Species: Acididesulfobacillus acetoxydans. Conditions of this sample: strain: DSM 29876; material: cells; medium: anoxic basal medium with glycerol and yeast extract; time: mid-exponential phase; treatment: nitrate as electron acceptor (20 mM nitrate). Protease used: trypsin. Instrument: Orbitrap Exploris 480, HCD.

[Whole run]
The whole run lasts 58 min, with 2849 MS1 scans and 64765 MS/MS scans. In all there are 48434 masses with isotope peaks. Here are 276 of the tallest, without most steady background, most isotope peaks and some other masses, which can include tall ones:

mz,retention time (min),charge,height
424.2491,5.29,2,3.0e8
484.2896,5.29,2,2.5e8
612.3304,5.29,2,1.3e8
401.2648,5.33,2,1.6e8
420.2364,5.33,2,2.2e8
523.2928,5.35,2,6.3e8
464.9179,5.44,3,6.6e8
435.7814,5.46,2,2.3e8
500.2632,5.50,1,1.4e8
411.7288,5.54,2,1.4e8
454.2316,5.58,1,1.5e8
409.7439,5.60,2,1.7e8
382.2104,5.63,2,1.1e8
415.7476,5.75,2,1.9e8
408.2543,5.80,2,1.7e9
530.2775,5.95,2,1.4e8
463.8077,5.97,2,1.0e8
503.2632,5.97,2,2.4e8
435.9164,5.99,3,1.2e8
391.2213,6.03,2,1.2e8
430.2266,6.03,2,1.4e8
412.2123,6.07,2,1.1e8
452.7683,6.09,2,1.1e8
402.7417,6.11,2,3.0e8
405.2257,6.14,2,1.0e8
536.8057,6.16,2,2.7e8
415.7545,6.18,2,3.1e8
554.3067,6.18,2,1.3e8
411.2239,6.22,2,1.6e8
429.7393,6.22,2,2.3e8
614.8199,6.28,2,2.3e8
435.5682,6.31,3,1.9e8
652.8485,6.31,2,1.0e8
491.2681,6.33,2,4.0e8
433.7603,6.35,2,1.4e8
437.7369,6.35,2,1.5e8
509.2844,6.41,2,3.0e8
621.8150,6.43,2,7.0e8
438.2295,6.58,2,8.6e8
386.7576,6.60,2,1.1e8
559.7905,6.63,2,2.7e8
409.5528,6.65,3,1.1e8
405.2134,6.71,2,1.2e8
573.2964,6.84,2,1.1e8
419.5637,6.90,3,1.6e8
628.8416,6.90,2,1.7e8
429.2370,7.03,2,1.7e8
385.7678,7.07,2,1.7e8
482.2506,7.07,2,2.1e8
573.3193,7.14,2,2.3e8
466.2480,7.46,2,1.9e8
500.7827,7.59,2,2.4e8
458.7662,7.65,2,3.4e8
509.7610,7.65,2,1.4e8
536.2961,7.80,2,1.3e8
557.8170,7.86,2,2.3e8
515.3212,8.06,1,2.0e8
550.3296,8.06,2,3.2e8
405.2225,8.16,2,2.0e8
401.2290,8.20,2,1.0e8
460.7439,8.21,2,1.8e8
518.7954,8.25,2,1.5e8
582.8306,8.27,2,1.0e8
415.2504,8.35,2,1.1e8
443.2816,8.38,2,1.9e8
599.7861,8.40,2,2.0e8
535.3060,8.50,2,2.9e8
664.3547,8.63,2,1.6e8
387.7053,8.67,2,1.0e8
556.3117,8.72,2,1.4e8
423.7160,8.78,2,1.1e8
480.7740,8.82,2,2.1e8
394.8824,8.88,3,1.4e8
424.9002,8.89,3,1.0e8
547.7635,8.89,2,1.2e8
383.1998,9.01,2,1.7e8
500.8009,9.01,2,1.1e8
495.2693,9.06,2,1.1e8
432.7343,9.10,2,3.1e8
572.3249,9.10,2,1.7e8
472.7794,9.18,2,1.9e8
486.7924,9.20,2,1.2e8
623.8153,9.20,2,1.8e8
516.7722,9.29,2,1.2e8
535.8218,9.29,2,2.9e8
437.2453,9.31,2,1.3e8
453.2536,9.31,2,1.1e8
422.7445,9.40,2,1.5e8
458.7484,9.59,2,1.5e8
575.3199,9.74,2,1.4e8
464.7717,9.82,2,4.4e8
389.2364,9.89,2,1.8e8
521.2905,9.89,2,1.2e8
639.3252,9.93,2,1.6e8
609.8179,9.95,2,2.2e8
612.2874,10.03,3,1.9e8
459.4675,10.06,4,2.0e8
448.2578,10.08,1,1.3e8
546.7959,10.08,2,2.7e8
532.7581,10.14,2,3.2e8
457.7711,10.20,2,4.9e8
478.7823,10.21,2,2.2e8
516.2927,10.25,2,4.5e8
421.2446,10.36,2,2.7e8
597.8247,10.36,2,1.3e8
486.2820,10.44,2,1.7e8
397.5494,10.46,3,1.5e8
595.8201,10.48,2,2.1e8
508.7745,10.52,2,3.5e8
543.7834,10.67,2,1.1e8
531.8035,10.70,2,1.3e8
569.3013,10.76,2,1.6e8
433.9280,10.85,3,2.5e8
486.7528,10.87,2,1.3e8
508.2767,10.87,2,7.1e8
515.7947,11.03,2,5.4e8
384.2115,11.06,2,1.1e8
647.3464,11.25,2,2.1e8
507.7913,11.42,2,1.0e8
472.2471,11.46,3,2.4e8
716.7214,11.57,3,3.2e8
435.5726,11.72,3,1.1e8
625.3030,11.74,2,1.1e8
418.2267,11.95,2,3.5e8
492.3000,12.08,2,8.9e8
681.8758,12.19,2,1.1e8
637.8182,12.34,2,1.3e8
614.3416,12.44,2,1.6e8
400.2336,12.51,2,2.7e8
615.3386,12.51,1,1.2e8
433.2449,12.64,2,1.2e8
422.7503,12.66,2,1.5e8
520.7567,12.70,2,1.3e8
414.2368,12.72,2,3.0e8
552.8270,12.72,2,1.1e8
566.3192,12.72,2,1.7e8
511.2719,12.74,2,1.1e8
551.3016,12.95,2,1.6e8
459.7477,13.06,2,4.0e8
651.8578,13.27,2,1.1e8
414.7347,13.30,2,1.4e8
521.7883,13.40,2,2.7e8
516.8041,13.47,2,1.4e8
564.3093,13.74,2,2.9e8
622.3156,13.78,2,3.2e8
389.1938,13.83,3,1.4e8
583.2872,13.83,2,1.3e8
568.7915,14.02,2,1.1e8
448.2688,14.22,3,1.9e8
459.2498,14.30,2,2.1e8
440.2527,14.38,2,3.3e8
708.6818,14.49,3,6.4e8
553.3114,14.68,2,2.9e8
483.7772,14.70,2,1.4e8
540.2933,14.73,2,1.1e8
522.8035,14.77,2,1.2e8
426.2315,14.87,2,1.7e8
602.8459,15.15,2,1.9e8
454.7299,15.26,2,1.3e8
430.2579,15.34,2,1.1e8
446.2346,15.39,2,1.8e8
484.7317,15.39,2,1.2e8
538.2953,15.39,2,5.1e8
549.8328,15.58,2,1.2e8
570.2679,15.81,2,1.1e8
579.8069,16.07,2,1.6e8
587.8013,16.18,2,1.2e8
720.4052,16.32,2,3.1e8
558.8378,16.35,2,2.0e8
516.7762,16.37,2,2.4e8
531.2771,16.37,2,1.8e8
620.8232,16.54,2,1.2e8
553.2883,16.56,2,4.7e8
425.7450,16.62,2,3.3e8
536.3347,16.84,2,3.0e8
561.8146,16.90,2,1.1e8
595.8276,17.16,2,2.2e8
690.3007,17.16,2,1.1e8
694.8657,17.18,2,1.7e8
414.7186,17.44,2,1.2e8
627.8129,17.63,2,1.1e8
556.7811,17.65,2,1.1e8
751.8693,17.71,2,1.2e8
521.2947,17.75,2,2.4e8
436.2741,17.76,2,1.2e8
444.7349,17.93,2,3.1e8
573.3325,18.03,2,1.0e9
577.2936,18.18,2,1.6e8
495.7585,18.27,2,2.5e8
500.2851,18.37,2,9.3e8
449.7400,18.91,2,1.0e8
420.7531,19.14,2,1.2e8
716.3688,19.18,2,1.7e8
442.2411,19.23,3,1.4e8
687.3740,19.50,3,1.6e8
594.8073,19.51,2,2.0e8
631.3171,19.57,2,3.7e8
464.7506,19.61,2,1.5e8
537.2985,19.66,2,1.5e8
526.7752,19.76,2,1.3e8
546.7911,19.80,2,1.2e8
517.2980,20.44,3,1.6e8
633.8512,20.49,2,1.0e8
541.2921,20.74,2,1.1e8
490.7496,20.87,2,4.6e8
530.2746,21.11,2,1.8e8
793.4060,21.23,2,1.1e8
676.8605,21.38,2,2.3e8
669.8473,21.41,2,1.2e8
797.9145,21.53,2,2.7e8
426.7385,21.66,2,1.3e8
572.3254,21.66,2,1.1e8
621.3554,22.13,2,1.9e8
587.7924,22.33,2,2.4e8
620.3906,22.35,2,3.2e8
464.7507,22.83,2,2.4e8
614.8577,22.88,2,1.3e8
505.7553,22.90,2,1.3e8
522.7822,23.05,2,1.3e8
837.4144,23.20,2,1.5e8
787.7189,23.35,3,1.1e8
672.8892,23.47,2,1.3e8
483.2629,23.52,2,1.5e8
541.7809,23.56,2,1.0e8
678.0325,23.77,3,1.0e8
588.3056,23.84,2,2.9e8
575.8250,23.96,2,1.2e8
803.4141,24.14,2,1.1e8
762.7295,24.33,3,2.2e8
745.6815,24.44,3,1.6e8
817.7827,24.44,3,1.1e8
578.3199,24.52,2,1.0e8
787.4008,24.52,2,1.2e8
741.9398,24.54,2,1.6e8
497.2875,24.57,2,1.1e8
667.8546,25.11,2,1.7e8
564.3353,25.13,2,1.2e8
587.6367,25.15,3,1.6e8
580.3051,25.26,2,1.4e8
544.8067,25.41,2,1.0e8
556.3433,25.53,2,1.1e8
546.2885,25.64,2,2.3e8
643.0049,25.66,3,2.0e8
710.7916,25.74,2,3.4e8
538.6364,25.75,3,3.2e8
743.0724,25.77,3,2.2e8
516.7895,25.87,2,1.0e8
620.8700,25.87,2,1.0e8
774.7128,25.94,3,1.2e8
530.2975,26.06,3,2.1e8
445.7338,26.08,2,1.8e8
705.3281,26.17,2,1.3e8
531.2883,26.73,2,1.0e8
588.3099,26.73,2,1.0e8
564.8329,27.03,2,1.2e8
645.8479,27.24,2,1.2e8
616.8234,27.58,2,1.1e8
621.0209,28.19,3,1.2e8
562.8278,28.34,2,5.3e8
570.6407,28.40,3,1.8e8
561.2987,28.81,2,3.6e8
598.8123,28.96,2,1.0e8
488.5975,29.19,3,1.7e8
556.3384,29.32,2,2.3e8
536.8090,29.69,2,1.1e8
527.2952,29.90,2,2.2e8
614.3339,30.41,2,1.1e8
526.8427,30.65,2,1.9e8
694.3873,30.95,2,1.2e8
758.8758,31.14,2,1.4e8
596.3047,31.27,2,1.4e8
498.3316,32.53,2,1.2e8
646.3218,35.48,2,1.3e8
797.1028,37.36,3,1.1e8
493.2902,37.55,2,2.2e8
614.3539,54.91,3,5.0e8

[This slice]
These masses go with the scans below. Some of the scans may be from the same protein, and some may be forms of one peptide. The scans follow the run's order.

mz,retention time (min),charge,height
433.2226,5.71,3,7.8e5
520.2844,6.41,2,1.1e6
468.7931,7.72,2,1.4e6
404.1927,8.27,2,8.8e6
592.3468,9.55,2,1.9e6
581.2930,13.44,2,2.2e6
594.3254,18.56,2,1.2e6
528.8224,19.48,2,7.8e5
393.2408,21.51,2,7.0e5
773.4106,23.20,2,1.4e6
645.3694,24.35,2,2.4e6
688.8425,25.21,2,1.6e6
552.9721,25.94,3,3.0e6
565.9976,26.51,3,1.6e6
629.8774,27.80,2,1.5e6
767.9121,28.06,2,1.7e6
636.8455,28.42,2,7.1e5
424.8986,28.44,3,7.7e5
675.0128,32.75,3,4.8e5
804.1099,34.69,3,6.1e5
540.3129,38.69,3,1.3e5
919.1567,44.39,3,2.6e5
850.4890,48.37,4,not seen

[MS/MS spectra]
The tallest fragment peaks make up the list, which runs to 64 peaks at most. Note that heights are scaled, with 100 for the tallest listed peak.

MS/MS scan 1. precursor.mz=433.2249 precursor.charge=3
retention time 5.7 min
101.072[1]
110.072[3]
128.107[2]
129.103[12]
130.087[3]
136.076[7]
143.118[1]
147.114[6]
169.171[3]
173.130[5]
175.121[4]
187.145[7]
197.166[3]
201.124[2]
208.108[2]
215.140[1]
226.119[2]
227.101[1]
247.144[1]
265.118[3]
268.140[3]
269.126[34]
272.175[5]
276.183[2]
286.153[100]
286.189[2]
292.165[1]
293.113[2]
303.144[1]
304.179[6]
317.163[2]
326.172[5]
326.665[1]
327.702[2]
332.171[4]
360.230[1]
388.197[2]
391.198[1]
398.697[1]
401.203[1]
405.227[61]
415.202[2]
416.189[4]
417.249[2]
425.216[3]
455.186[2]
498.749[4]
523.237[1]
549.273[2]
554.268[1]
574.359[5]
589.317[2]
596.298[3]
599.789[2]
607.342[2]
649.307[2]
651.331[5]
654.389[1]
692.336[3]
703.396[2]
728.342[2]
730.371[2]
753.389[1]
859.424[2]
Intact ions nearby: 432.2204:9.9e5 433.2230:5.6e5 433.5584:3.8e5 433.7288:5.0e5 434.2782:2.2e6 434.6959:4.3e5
Ions assigned:
y1 +K	147.114
y5	607.342
y5 2+	304.179
y7 +DH	859.424
y8 2+ +H	498.749
y9 2+ +T	549.273
y10 2+ +T	599.789
b2 +VT	201.124
y1-H2O	129.103
y1-NH3	130.087
a2	173.130
Imm-H	110.072
Imm-Y	136.076
Top hit: VTTHDHPTYVK (confidence 90%)

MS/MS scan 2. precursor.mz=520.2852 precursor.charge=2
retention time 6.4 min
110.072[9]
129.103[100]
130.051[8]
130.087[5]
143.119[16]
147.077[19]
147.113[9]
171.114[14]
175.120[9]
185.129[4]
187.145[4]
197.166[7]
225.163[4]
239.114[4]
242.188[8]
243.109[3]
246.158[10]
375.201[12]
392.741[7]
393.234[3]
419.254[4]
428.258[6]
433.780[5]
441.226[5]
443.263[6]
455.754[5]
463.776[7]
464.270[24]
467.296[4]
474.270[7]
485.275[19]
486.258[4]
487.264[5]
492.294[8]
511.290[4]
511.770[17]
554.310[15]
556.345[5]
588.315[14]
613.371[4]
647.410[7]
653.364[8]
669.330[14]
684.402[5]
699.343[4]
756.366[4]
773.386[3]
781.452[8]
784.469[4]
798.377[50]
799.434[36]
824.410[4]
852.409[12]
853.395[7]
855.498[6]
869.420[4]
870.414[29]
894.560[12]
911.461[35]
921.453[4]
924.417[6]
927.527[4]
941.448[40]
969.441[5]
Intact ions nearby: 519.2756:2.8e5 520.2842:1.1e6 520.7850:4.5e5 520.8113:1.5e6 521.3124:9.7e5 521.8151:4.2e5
Ions assigned:
y1 +R	175.120
y3 +HE	441.226
y4 +L	554.310
y5 +D	669.330
y6 +E	798.377
y7 +L	911.461
b2 +KL	242.188
b4 +ED	486.258
b2-NH3	225.163
p-NH3 2+	511.770
Imm-H	110.072
Top hit: KLEDLHER (confidence 99%)
Apparently also in the isolation window: LKDAKPAGIQ/2 at m/z 520.81, with y1 147.077, y5 485.275, b5 556.345, y6 613.371, y7 684.402, y8 799.434, y9 927.527

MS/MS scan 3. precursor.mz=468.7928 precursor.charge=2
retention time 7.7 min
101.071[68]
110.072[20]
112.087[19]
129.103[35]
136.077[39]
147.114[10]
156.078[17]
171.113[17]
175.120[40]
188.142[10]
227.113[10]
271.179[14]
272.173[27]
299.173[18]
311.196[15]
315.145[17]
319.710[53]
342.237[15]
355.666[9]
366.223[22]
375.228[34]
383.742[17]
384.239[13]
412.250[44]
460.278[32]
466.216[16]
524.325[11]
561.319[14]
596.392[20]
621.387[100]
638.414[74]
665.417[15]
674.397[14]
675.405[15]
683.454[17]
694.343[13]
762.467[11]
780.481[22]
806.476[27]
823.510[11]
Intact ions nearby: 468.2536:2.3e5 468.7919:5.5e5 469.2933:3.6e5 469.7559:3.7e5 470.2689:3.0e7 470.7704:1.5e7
Ions assigned:
y1 +R	175.120
y2 +P	272.173
y5 +PLR	638.414
y5 2+	319.710
y6 2+ +Q	383.742
y7 2+ +G	412.250
b2 +LG	171.113
b3 +Q	299.173
b6 +PLR	665.417
b7 +P	762.467
y5-NH3	621.387
y5-NH3 2+	311.196
y6-NH3 2+	375.228
y7-NH3	806.476
p-NH3 2+	460.278
Imm-Q	101.071
Imm-R-NH3	112.087
Top hit: LGQPLRPR (confidence 99%)

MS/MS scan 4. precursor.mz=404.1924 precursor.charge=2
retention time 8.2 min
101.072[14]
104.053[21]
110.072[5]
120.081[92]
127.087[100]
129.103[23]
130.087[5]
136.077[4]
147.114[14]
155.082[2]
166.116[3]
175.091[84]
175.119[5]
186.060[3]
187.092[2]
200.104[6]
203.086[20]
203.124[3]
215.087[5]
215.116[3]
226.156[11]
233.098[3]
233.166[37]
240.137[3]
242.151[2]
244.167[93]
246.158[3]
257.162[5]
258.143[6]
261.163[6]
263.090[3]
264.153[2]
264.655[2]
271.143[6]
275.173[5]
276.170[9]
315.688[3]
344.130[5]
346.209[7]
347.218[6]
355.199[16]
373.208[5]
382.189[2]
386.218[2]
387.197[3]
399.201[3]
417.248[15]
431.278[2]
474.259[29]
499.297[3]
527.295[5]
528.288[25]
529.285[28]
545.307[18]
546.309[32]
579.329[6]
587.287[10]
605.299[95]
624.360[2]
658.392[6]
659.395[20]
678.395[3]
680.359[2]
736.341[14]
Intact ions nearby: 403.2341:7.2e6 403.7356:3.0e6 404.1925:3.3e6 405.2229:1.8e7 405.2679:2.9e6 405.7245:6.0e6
Ions assigned:
y1 +K	147.114
y2 +P	244.167
y3 +E	373.208
y4 +T	474.259
y5 +M	605.299
y6 +M	736.341
b2 +AM	203.086
y1-H2O	129.103
y1-NH3	130.087
y2-H2O	226.156
y3-H2O	355.199
y5-H2O	587.287
a2	175.091
int. MT-H2O	215.087
int. MT	233.098
int. MM	263.090
Imm-M	104.053
Top hit: AMMTEPK (confidence 99%)

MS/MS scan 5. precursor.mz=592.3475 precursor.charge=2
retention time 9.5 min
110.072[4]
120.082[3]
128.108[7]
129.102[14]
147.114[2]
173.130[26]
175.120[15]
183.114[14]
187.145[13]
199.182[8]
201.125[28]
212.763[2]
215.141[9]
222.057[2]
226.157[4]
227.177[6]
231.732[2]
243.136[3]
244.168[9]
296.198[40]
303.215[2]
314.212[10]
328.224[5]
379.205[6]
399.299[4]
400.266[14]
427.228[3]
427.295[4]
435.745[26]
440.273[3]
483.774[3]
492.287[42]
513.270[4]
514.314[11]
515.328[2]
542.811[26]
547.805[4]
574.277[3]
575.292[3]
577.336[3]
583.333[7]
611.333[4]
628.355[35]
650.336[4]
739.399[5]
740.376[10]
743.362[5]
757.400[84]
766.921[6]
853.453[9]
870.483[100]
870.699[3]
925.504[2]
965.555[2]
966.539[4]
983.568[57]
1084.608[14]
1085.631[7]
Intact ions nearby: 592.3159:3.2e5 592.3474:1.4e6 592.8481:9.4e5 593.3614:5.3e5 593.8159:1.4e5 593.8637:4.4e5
Ions assigned:
y1 +R	175.120
y2 +K	303.215
y3 +P	400.266
y4 +N	514.314
y5 +N	628.355
y6 +E	757.400
y6 2+	379.205
y7 +L	870.483
y7 2+	435.745
y8 +I	983.568
y8 2+	492.287
y9 +T	1084.608
y9 2+	542.811
b2 +VT	201.125
b3 +I	314.212
b4 +L	427.295
y5-NH3	611.333
y6-NH3	740.376
y7-NH3	853.453
y7-NH3 2+	427.228
y8-H2O	965.555
y8-NH3	966.539
y8-NH3 2+	483.774
b2-H2O	183.114
b3-H2O	296.198
a2	173.130
a4	399.299
int. TI-CO	187.145
int. IL-CO	199.182
int. TI	215.141
int. PK	226.157
int. IL	227.177
int. LE	243.136
int. TIL	328.224
Top hit: VTILENNPKR (confidence 99%)

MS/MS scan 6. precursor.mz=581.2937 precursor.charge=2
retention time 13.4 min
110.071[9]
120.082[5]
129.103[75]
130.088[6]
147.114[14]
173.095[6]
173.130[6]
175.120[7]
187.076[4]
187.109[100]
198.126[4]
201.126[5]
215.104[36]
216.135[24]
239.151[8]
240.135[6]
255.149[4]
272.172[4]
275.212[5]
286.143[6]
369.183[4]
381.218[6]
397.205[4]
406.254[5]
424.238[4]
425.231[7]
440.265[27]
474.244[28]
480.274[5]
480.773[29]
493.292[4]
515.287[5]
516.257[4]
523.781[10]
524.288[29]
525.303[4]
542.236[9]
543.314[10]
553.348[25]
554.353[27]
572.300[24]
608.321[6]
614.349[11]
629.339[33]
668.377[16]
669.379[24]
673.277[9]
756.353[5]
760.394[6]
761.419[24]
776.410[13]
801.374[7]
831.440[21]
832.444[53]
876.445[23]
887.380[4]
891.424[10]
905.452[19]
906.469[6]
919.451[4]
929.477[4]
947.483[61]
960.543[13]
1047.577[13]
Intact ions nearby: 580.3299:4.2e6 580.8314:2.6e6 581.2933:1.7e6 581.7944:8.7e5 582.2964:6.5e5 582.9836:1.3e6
Ions assigned:
y1 +K	147.114
y2 +K	275.212
y3 +M	406.254
y4 +H	543.314
y5 +A	614.349
y6 +F	761.419
y6 2+	381.218
y7 +D	876.445
y8 +A	947.483
y8 2+	474.244
y9 2+ +V	523.781
b2 +DV	215.104
b3 +A	286.143
b7	756.353
b8 +M	887.380
y1-H2O	129.103
y1-NH3	130.088
y4-H2O	525.303
y8-H2O	929.477
a2	187.109
p-H2O 2+	572.300
int. HMK	397.205
Imm-H	110.071
Imm-F	120.082
Top hit: DVADFAHMKK (confidence 99%)
Apparently also in the isolation window: ISKYDLPAPR/2 at m/z 580.33, with y1 175.120, b2 201.126, y2 272.172, y4 440.265, y5 553.348, y6 668.377, y7 831.440

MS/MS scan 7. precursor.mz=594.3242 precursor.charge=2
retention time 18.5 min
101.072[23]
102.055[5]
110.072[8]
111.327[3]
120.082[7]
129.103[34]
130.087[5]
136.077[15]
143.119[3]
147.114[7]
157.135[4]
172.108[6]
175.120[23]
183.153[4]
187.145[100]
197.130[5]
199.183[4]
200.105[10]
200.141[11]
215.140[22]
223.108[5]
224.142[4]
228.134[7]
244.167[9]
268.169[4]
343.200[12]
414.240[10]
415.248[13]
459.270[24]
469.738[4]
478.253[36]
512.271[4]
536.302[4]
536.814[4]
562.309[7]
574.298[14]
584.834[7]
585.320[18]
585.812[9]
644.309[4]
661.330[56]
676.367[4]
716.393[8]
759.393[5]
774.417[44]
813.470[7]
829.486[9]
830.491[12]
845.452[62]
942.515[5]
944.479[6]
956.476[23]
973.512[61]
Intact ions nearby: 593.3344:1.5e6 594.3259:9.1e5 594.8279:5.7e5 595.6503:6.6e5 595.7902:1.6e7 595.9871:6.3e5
Ions assigned:
y1 +R	175.120
y4 +NGL	459.270
y5 +D	574.298
y6 +S	661.330
y7 +L	774.417
y8 +A	845.452
y9 +Q	973.512
b2 +TI	215.140
b3 +Q	343.200
b4 +A	414.240
y6-NH3	644.309
y9-H2O 2+	478.253
b2-H2O	197.130
a2	187.145
p-H2O 2+	585.320
p-NH3 2+	585.812
int. QA-CO	172.108
int. QA	200.105
Imm-Q	101.072
Top hit: TIQALSDNGLR (confidence 99%)

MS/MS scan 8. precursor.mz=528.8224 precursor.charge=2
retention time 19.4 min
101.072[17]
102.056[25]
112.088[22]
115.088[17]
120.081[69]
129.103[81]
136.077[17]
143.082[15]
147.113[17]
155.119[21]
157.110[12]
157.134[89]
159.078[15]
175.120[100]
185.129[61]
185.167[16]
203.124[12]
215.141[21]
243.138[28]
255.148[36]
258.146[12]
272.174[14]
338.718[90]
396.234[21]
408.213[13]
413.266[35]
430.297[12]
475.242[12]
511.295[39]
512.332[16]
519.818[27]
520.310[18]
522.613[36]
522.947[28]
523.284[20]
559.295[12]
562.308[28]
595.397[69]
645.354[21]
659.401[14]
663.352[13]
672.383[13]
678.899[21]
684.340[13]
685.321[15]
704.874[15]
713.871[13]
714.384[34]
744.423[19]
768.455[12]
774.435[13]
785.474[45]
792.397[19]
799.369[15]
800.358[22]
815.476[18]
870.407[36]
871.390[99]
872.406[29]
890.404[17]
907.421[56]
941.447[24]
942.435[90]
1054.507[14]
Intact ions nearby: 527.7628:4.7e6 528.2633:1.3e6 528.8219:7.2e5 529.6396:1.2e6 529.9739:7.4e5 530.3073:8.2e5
Ions assigned:
y1 +R	175.120
y2 +P	272.174
y5 +PLL	595.397
b2 +AS	159.078
b5 +FRP	559.295
b6 +L	672.383
b7 +L	785.474
y1-H2O	157.110
y2-NH3	255.148
b7-NH3	768.455
p-H2O 2+	519.818
p-NH3 2+	520.310
Imm-R-NH3	112.088
Imm-F	120.081
Top hit: ASFRPLLPR (confidence 99%)

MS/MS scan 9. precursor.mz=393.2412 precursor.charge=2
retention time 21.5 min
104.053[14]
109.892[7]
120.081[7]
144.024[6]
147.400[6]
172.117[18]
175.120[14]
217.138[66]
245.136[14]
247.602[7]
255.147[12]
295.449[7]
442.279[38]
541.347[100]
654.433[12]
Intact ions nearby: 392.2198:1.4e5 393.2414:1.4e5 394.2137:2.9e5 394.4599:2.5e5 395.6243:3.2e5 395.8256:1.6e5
Ions assigned:
y1 +R	175.120
y4 +GLP	442.279
y5 +V	541.347
y6 +I	654.433
b2 +MI	245.136
y2-NH3	255.147
a2	217.138
Imm-M	104.053
Top hit: MIVGLPR (confidence 99%)

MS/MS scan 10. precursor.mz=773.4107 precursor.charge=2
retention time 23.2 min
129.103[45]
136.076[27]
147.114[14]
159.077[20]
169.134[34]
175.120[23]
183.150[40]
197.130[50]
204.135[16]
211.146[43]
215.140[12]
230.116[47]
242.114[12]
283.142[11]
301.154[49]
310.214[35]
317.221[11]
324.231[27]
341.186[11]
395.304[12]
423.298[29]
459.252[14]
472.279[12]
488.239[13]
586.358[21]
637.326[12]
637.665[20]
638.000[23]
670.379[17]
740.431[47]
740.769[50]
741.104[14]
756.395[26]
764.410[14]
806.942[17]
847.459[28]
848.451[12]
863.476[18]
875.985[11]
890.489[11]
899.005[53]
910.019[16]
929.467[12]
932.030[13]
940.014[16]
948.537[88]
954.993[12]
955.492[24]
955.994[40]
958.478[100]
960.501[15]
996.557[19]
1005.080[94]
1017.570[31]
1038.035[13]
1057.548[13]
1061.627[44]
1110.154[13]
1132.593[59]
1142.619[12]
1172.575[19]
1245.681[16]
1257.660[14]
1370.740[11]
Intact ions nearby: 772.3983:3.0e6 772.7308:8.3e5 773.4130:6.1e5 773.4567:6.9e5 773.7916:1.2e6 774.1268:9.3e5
Ions assigned:
y1 +K	147.114
y2 +G	204.135
y3 +L	317.221
y8	847.459
y10 +GI	1017.570
y11 +D	1132.593
y12 +I	1245.681
b2 +SA	159.077
b3 +A	230.116
b4 +A	301.154
y1-H2O	129.103
y5-NH3	472.279
y14-NH3	1370.740
b4-H2O	283.142
p-H2O 2+	764.410
Top hit: SAAAIDGIEQTTALGK (confidence 99%)
Apparently also in the isolation window: VPIIVAINKIDKENANPDKVK/3 at m/z 773.46, with b2 197.130, b3 310.214, b4 423.298, y5 586.358, y10 1142.619, y11 1257.660

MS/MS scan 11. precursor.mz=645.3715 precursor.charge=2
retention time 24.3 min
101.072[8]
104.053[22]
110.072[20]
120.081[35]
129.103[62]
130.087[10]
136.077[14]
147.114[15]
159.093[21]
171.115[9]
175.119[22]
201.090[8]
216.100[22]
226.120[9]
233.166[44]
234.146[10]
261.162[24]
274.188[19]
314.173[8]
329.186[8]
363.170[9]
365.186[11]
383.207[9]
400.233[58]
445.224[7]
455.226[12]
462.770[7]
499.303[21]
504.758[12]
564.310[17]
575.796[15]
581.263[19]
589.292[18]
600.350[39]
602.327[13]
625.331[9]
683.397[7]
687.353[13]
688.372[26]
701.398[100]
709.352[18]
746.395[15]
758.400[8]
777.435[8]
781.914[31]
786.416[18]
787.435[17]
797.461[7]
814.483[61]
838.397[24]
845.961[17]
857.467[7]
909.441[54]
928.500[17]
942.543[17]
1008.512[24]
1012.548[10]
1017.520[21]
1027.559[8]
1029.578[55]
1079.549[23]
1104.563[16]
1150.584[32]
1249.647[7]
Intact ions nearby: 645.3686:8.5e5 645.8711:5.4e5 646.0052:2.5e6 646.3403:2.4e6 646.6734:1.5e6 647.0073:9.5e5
Ions assigned:
y1 +R	175.119
y4 +PAG	400.233
y5 +V	499.303
y6 +T	600.350
y7 +T	701.398
y8 +L	814.483
y9 +Q	942.543
y10 +S	1029.578
b2 +LF	261.162
y4-NH3	383.207
y8-NH3	797.461
y9-H2O 2+	462.770
y10-NH3	1012.548
a2	233.166
int. PAG	226.120
int. SQL	329.186
int. FSQ	363.170
Imm-Q	101.072
Imm-F	120.081
Top hit: LFSQLTTVPAGR (confidence 99%)
Apparently also in the isolation window: MNKAELVAAVAEKTDMSK/3 at m/z 646.00, with y1 147.114, y2 234.146, y3 365.186, b4 445.224, y5 581.263, b6 687.353, y7 838.397, y8 909.441, b9 928.500, y9 1008.512, y10 1079.549, y11 1150.584, y12 1249.647

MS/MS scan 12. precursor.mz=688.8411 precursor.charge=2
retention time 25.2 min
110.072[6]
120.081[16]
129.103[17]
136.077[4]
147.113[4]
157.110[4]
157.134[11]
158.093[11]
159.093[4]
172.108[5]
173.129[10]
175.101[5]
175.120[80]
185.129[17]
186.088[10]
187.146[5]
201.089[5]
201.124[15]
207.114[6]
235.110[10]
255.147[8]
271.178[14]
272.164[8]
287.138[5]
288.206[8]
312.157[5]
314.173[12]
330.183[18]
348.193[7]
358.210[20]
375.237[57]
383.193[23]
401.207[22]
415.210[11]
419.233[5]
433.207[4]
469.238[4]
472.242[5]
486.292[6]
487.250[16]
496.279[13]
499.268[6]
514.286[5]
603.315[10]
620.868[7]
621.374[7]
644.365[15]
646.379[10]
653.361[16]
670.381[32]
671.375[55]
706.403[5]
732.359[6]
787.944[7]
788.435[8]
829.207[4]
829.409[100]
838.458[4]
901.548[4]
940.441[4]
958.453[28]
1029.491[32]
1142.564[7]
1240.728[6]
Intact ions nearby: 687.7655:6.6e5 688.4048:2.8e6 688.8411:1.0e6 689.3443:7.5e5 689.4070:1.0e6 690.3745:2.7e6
Ions assigned:
y1 +R	175.120
y3 +EE	433.207
y5 +GI	603.315
y6 +E	732.359
y7 +P	829.409
y7 2+	415.210
y8 +E	958.453
y9 +A	1029.491
y10 +L	1142.564
b2 +FS	235.110
b3 +L	348.193
b4 +A	419.233
y1-H2O	157.110
y1-NH3	158.093
y2-NH3	287.138
y8-H2O	940.441
b3-H2O	330.183
a2	207.114
int. LA-CO	157.134
int. SL-CO	173.129
int. LA	185.129
int. AE	201.089
int. SL	201.124
int. SLA	272.164
int. LAE	314.173
int. SLAE	401.207
Imm-F	120.081
Top hit: FSLAEPEGIEER (confidence 99%)

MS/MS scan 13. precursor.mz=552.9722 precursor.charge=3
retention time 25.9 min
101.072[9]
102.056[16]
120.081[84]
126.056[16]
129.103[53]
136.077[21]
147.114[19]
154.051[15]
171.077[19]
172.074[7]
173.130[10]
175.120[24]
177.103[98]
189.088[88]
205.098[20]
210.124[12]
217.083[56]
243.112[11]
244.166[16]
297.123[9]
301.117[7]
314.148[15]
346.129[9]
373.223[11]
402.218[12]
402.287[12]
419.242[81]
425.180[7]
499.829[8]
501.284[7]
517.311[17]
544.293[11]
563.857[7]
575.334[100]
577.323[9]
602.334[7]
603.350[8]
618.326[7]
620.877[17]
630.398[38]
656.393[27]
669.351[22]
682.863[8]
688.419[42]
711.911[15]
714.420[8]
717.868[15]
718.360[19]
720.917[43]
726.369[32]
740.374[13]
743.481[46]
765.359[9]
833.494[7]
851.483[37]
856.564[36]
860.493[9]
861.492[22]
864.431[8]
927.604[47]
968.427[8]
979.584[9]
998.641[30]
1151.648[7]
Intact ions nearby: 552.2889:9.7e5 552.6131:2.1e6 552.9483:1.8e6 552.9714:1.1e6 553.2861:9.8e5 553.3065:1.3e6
Ions assigned:
y1 +K	147.114
y3 +RV	402.287
y4 +D	517.311
y5 +L	630.398
y6 +L	743.481
y7 +L	856.564
y8 +A	927.604
y9 +A	998.641
y9 2+	499.829
y10 2+ +Q	563.857
y11 2+ +N	620.877
y12 2+ +A	656.393
y13 2+ +E	720.917
b2 +SE	217.083
b3 +E	346.129
y1-H2O	129.103
y13-H2O 2+	711.911
a2	189.088
int. ANQ	314.148
Imm-Q	101.072
Imm-E	102.056
Top hit: SEEANQAALLLDRVK (confidence 99%)

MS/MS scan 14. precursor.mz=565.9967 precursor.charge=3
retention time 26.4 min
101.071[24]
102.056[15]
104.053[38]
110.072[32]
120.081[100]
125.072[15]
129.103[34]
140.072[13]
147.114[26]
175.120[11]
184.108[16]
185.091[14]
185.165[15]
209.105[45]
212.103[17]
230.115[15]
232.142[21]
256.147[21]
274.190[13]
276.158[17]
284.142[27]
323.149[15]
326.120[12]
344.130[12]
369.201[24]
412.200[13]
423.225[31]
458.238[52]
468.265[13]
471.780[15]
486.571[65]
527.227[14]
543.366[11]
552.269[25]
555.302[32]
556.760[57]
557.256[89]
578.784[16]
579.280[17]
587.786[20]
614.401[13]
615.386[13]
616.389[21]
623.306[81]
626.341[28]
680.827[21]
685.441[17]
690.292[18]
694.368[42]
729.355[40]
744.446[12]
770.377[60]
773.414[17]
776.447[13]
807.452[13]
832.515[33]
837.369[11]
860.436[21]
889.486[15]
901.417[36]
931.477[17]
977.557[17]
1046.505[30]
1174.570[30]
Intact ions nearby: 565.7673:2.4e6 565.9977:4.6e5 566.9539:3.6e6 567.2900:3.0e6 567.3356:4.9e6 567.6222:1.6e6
Ions assigned:
y1 +R	175.120
y2 +G	232.142
y4 +PE	458.238
y6 +HV	694.368
y7 +I	807.452
y9 +GL	977.557
y14 2+	744.446
b2 +AH	209.105
b3 +N	323.149
b8	776.447
Imm-E	102.056
Imm-H	110.072
Top hit: AHNIVALGLIHVPEGR (confidence 99%)
Apparently also in the isolation window: QTMFAEFEK/2 at m/z 565.77, with y1 147.114, b2 230.115, y2 276.158, y3 423.225, y4 552.269, y5 623.306, y6 770.377, y7 901.417

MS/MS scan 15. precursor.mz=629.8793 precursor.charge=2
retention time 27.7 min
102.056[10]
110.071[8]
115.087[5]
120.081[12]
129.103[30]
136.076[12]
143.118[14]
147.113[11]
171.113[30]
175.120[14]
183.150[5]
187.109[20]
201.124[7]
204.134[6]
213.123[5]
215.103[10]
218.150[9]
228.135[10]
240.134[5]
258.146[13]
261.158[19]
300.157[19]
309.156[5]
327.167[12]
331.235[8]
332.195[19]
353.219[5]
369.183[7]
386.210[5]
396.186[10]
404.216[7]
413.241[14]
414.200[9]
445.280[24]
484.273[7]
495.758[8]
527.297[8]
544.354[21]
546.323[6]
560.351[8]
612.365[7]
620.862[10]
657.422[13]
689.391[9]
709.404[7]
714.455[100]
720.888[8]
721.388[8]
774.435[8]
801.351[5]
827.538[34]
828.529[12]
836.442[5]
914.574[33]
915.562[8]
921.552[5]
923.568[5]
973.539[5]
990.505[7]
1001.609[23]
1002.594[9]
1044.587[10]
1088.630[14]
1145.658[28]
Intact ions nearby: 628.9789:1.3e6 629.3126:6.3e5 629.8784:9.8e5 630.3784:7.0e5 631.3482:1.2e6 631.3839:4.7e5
Ions assigned:
y1 +K	147.113
y2 +G	204.134
y3 +G	261.158
y4 +A	332.195
y5 +L	445.280
y6 +V	544.354
y7 +L	657.422
y8 +G	714.455
y9 +L	827.538
y10 +S	914.574
y11 +S	1001.609
y12 +S	1088.630
y13 +G	1145.658
b2 +LG	171.113
b3 +S	258.146
y1-H2O	129.103
y2-NH3	187.109
b3-H2O	240.134
b4-H2O	327.167
b5-H2O	414.200
a2	143.118
p-H2O 2+	620.862
int. SL	201.124
Top hit: LGSSSLGLVLAGGK (confidence 99%)

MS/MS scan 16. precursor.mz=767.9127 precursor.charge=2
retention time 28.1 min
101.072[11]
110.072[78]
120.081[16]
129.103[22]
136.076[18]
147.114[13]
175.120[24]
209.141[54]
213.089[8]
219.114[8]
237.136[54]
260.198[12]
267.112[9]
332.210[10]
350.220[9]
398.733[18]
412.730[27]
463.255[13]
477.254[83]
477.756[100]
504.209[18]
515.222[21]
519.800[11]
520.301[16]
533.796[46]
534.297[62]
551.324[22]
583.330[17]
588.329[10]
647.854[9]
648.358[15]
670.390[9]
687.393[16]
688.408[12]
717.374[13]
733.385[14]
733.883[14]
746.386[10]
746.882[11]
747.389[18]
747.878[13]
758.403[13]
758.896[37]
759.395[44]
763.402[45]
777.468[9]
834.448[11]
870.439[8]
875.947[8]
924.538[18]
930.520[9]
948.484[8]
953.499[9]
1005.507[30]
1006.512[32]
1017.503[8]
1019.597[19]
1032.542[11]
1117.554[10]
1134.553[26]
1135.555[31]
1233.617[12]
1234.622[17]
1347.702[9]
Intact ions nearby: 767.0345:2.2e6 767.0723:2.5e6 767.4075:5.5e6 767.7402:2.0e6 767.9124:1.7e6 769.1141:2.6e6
Ions assigned:
y1 +R	175.120
y6	777.468
y8 +EI	1019.597
b4	515.222
b7 +EIL	870.439
b8 +F	1017.503
p-H2O 2+	758.403
p-NH3 2+	758.896
Imm-Q	101.072
Imm-F	120.081
p-NH3 2+ 13C	759.395
Top hit: NREDEILFQTLR as its M+1 isotope (confidence 45%) / other (confidence 55%)

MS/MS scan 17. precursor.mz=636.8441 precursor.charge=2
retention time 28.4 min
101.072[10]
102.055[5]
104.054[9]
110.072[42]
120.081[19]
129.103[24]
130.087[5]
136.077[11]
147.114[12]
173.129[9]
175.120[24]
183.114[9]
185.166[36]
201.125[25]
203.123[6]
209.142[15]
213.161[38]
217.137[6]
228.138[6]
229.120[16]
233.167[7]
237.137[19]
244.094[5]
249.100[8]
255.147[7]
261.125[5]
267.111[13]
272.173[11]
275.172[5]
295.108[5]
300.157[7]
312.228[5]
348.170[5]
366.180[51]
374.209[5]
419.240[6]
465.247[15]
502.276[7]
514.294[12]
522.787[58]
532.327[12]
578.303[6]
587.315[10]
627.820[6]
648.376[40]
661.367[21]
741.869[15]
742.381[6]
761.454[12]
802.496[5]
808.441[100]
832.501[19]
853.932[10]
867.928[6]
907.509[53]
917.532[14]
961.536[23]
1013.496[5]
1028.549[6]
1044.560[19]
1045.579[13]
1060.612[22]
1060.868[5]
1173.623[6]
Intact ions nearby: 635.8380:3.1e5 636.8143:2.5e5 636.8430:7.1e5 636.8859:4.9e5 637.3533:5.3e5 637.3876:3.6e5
Ions assigned:
y1 +R	175.120
y2 +P	272.173
y3 +F	419.240
y4 +L	532.327
y5 +E	661.367
y6 +F	808.441
y7 +V	907.509
y8 +H	1044.560
y8 2+	522.787
y9 +E	1173.623
y9 2+	587.315
b2 +VE	229.120
b3 +H	366.180
b4 +V	465.247
y2-NH3	255.147
y9-H2O 2+	578.303
b3-H2O	348.170
a2	201.125
int. HV-CO	209.142
int. HV	237.137
int. EH-H2O	249.100
int. EH	267.111
Imm-E	102.055
Imm-H	110.072
Imm-F	120.081
Top hit: VEHVFELFPR (confidence 99%)

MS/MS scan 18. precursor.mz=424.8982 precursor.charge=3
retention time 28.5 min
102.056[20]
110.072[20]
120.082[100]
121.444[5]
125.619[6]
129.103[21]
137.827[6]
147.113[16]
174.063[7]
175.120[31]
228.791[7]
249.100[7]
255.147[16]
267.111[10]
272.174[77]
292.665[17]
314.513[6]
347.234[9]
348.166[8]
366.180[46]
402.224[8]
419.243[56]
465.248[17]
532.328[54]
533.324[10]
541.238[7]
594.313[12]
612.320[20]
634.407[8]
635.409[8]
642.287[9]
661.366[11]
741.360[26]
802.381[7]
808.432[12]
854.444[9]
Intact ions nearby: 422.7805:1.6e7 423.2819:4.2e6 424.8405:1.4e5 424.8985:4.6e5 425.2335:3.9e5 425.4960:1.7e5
The same neutral mass as scan 17, at another charge and at about the same time. Recurring here: that scan's b3, b4, y1, y2, y3, y4 and y5.
Ions assigned:
y1 +R	175.120
y2 +P	272.174
y3 +F	419.243
y4 +L	532.328
y5 +E	661.366
b3 +VEH	366.180
b4 +V	465.248
b5 +F	612.320
b6 +E	741.360
b7 +L	854.444
y2-NH3	255.147
b3-H2O	348.166
b5-H2O	594.313
int. EH-H2O	249.100
int. EH	267.111
Imm-E	102.056
Imm-H	110.072
Imm-F	120.082
Top hit: VEHVFELFPR (confidence 99%)

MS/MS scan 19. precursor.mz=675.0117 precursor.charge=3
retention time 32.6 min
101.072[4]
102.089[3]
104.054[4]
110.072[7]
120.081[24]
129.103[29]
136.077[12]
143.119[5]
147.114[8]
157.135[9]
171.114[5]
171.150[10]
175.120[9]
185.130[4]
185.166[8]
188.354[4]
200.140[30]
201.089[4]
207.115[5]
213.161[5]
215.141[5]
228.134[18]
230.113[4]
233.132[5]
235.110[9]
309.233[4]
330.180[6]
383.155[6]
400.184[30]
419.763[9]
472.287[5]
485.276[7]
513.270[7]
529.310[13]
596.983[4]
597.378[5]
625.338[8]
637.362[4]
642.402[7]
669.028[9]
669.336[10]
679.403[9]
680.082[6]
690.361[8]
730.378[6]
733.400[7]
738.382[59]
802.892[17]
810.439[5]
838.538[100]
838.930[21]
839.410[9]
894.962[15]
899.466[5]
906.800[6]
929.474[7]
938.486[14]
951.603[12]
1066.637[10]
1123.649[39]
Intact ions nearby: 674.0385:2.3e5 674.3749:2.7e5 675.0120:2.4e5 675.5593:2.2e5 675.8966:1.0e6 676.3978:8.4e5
Compared with scan 12, this peptide measures about 646.35 Da heavier. Recurring here: scan 12's b2 and y1. Shifted by that mass, divided by the ion's charge: that scan's y7 2+ to 738.382 (y12 2+ here).
Ions assigned:
y1 +R	175.120
y10 2+	625.338
y12 2+ +PE	738.382
y13 2+ +E	802.892
y15 2+ +LA	894.962
y15 3+	596.983
y16 2+ +S	938.486
b2 +FS	235.110
y16-H2O 2+	929.474
b3-H2O	330.180
a2	207.115
p-NH3 3+	669.336
Imm-F	120.081
Top hit: FSLAEPEGIEERFTLER (confidence 90%)
Apparently also in the isolation window: NLGDIPVLGPSLR/2 at m/z 675.90, with b2 228.134, b4 400.184, b5 513.270, y5 529.310, y6 642.402, y9 951.603, y10 1066.637, y11 1123.649

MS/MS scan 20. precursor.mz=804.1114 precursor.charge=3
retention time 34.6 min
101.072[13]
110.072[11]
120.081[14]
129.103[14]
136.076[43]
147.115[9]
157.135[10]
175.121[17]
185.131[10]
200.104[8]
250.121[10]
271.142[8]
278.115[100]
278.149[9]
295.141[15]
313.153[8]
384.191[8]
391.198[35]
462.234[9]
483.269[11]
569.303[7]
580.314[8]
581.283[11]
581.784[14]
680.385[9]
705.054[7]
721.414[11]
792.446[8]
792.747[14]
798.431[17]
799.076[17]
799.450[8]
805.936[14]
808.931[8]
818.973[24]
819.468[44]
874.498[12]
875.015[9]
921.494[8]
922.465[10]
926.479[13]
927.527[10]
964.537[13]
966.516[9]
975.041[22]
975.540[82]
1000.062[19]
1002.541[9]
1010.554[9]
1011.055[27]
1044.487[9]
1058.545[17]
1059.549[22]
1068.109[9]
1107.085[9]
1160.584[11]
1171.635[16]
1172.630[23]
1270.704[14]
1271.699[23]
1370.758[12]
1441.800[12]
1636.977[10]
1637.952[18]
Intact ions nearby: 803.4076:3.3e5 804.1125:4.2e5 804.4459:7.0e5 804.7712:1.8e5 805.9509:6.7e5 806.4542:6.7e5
Ions assigned:
y1 +R	175.121
y6	721.414
y7 +A	792.446
y8 +E	921.494
y9 +H	1058.545
y10 +I	1171.635
y11 +V	1270.704
y15 2+	818.973
y18 2+ +PSQ	975.041
y19 2+ +A	1010.554
b2 +YN	278.115
b3 +I	391.198
b4 +A	462.234
y16-NH3 2+	874.498
y18-NH3 2+	966.516
a2	250.121
p-NH3 3+	798.431
int. GVN	271.142
int. PSQ-H2O	295.141
int. PSQ	313.153
int. APSQ	384.191
int. PSQPVA	580.314
Imm-Q	101.072
Imm-H	110.072
Imm-Y	136.076
y15 2+ 13C	819.468
y10 13C	1172.630
Top hit: YNIAPSQPVAVVIHEAGVNYLR (confidence 90%)

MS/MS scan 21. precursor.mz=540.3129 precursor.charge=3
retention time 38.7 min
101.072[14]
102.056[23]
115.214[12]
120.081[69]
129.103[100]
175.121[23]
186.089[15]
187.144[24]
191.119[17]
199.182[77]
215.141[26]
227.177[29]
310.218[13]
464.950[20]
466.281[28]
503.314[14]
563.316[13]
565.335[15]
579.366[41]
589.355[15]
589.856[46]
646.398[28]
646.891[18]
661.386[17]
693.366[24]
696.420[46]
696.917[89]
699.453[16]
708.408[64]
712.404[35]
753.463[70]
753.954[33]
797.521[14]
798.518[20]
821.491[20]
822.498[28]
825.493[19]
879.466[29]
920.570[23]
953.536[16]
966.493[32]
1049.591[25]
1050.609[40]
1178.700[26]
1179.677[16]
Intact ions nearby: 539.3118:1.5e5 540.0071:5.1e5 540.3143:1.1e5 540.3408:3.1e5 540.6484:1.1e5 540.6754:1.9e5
Ions assigned: no assignments
Top hit: no peptide assigned

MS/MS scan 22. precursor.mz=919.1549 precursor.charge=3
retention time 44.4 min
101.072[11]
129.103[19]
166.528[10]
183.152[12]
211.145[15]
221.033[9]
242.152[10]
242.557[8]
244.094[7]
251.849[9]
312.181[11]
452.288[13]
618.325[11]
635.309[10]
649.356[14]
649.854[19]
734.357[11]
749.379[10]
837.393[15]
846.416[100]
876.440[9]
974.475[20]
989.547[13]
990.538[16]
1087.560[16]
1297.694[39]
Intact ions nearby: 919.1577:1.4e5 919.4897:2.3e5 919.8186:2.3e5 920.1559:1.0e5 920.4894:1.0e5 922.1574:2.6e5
Ions assigned:
y6	618.325
y8 +PM	846.416
y9 +Q	974.475
y10 +L	1087.560
y12 +PL	1297.694
y12 2+	649.356
b3 +AVA	242.152
b6 +YET	635.309
b8 +IQ	876.440
b9 +L	989.547
int. LP-CO	183.152
int. LP	211.145
int. IQLP	452.288
Imm-Q	101.072
y12 2+ 13C	649.854
Top hit: AVAYETIQLPDGSLPLLQPMSEVAGR (confidence 90%)

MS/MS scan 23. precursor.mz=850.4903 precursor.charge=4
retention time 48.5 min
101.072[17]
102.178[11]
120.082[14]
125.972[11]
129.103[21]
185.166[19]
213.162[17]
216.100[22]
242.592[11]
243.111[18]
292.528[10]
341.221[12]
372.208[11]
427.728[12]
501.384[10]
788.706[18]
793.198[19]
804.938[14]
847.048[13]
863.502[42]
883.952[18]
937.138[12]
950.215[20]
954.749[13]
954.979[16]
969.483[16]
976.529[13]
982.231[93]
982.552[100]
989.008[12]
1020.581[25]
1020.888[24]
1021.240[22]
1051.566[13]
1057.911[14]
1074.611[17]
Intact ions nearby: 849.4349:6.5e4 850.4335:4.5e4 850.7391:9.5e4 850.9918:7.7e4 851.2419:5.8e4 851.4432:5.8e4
Ions assigned:
y9	1074.611
y15 2+	863.502
y26 3+	982.231
b2 +LV	213.162
b3 +Q	341.221
y6-NH3 2+	372.208
a2	185.166
Imm-Q	101.072
Top hit: LVQNPPVNLKDVENLPLQEALSKVEETLIR (confidence 60%) / other (confidence 40%)

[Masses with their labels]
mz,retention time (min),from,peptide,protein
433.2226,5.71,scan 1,VTTHDHPTYVK,Alanine dehydrogenase (A0A8S0W2B4)
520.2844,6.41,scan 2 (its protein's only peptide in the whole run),KLEDLHER,Type II secretion system protein (A0A8S0X5F3) (rests on one peptide)
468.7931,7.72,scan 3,LGQPLRPR,Abasic site processing protein (A0A8S0WWF1)
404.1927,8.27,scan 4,AMMTEPK,ABC transporter (A0A8S0VWK1)
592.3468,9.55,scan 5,VTILENNPKR,Alanine dehydrogenase (A0A8S0W2B4)
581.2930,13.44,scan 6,DVADFAHMKK,5-dehydro-4-deoxy-D-glucuronate isomerase (A0A8S0WA91)
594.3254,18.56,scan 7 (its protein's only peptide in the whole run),TIQALSDNGLR,Cobalamin (Vitamin B12)-binding domain protein (A0A8S0W1L1) (rests on one peptide)
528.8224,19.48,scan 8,ASFRPLLPR,Abasic site processing protein (A0A8S0WWF1)
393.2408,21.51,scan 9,MIVGLPR,Alanine dehydrogenase (A0A8S0W2B4)
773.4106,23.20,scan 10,SAAAIDGIEQTTALGK,Arginine utilization regulatory protein RocR (A0A8S0Y381)
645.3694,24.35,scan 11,LFSQLTTVPAGR,"Glycosyl transferase, family 1 (A0A8S0XUM2)"
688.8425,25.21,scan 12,FSLAEPEGIEER,Abasic site processing protein (A0A8S0WWF1)
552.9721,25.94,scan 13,SEEANQAALLLDRVK,5-dehydro-4-deoxy-D-glucuronate isomerase (A0A8S0WA91)
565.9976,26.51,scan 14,AHNIVALGLIHVPEGR,ABC transporter (A0A8S0VWK1)
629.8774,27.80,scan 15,LGSSSLGLVLAGGK,"Glycosyl transferase, family 1 (A0A8S0XUM2)"
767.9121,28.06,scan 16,NREDEILFQTLR as its M+1 isotope (only a guess),"Glycosyl transferase, family 1 (A0A8S0XUM2), if the peptide is right"
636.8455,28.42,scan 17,VEHVFELFPR,ABC transporter (A0A8S0VWK1)
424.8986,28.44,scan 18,VEHVFELFPR,ABC transporter (A0A8S0VWK1)
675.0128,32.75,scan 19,FSLAEPEGIEERFTLER,Abasic site processing protein (A0A8S0WWF1)
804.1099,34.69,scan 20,YNIAPSQPVAVVIHEAGVNYLR,Abasic site processing protein (A0A8S0WWF1)
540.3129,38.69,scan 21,unknown,-
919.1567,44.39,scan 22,AVAYETIQLPDGSLPLLQPMSEVAGR,Alanine dehydrogenase (A0A8S0W2B4)
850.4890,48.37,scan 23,LVQNPPVNLKDVENLPLQEALSKVEETLIR (uncertain),"Arginine utilization regulatory protein RocR (A0A8S0Y381), if the peptide is right"

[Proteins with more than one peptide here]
- Scans 1, 5, 9 and 22: 4 peptides of Alanine dehydrogenase (DEACI_1162, A0A8S0W2B4). These scans cover residues 1-7, 114-139, 194-203 and 281-291 of its 367 residues.
- Scans 3, 8, 12, 19 and 20: 5 peptides of Abasic site processing protein (DEACI_0893, A0A8S0WWF1). These scans cover residues 5-51 and 83-91 of its 227 residues.
- Scans 4, 14, 17 and 18: 3 peptides of ABC transporter (DEACI_1616, A0A8S0VWK1). These scans cover residues 74-89, 118-127 and 152-158 of its 238 residues.
- Scans 6 and 13: 2 peptides of 5-dehydro-4-deoxy-D-glucuronate isomerase (DEACI_0482, A0A8S0WA91). These scans cover residues 274-283 and 293-307 of its 339 residues.
- Scans 11 and 15: 2 peptides of Glycosyl transferase, family 1 (DEACI_0193, A0A8S0XUM2). These scans cover residues 62-73 and 227-240 of its 380 residues. Scan 16 may belong here too.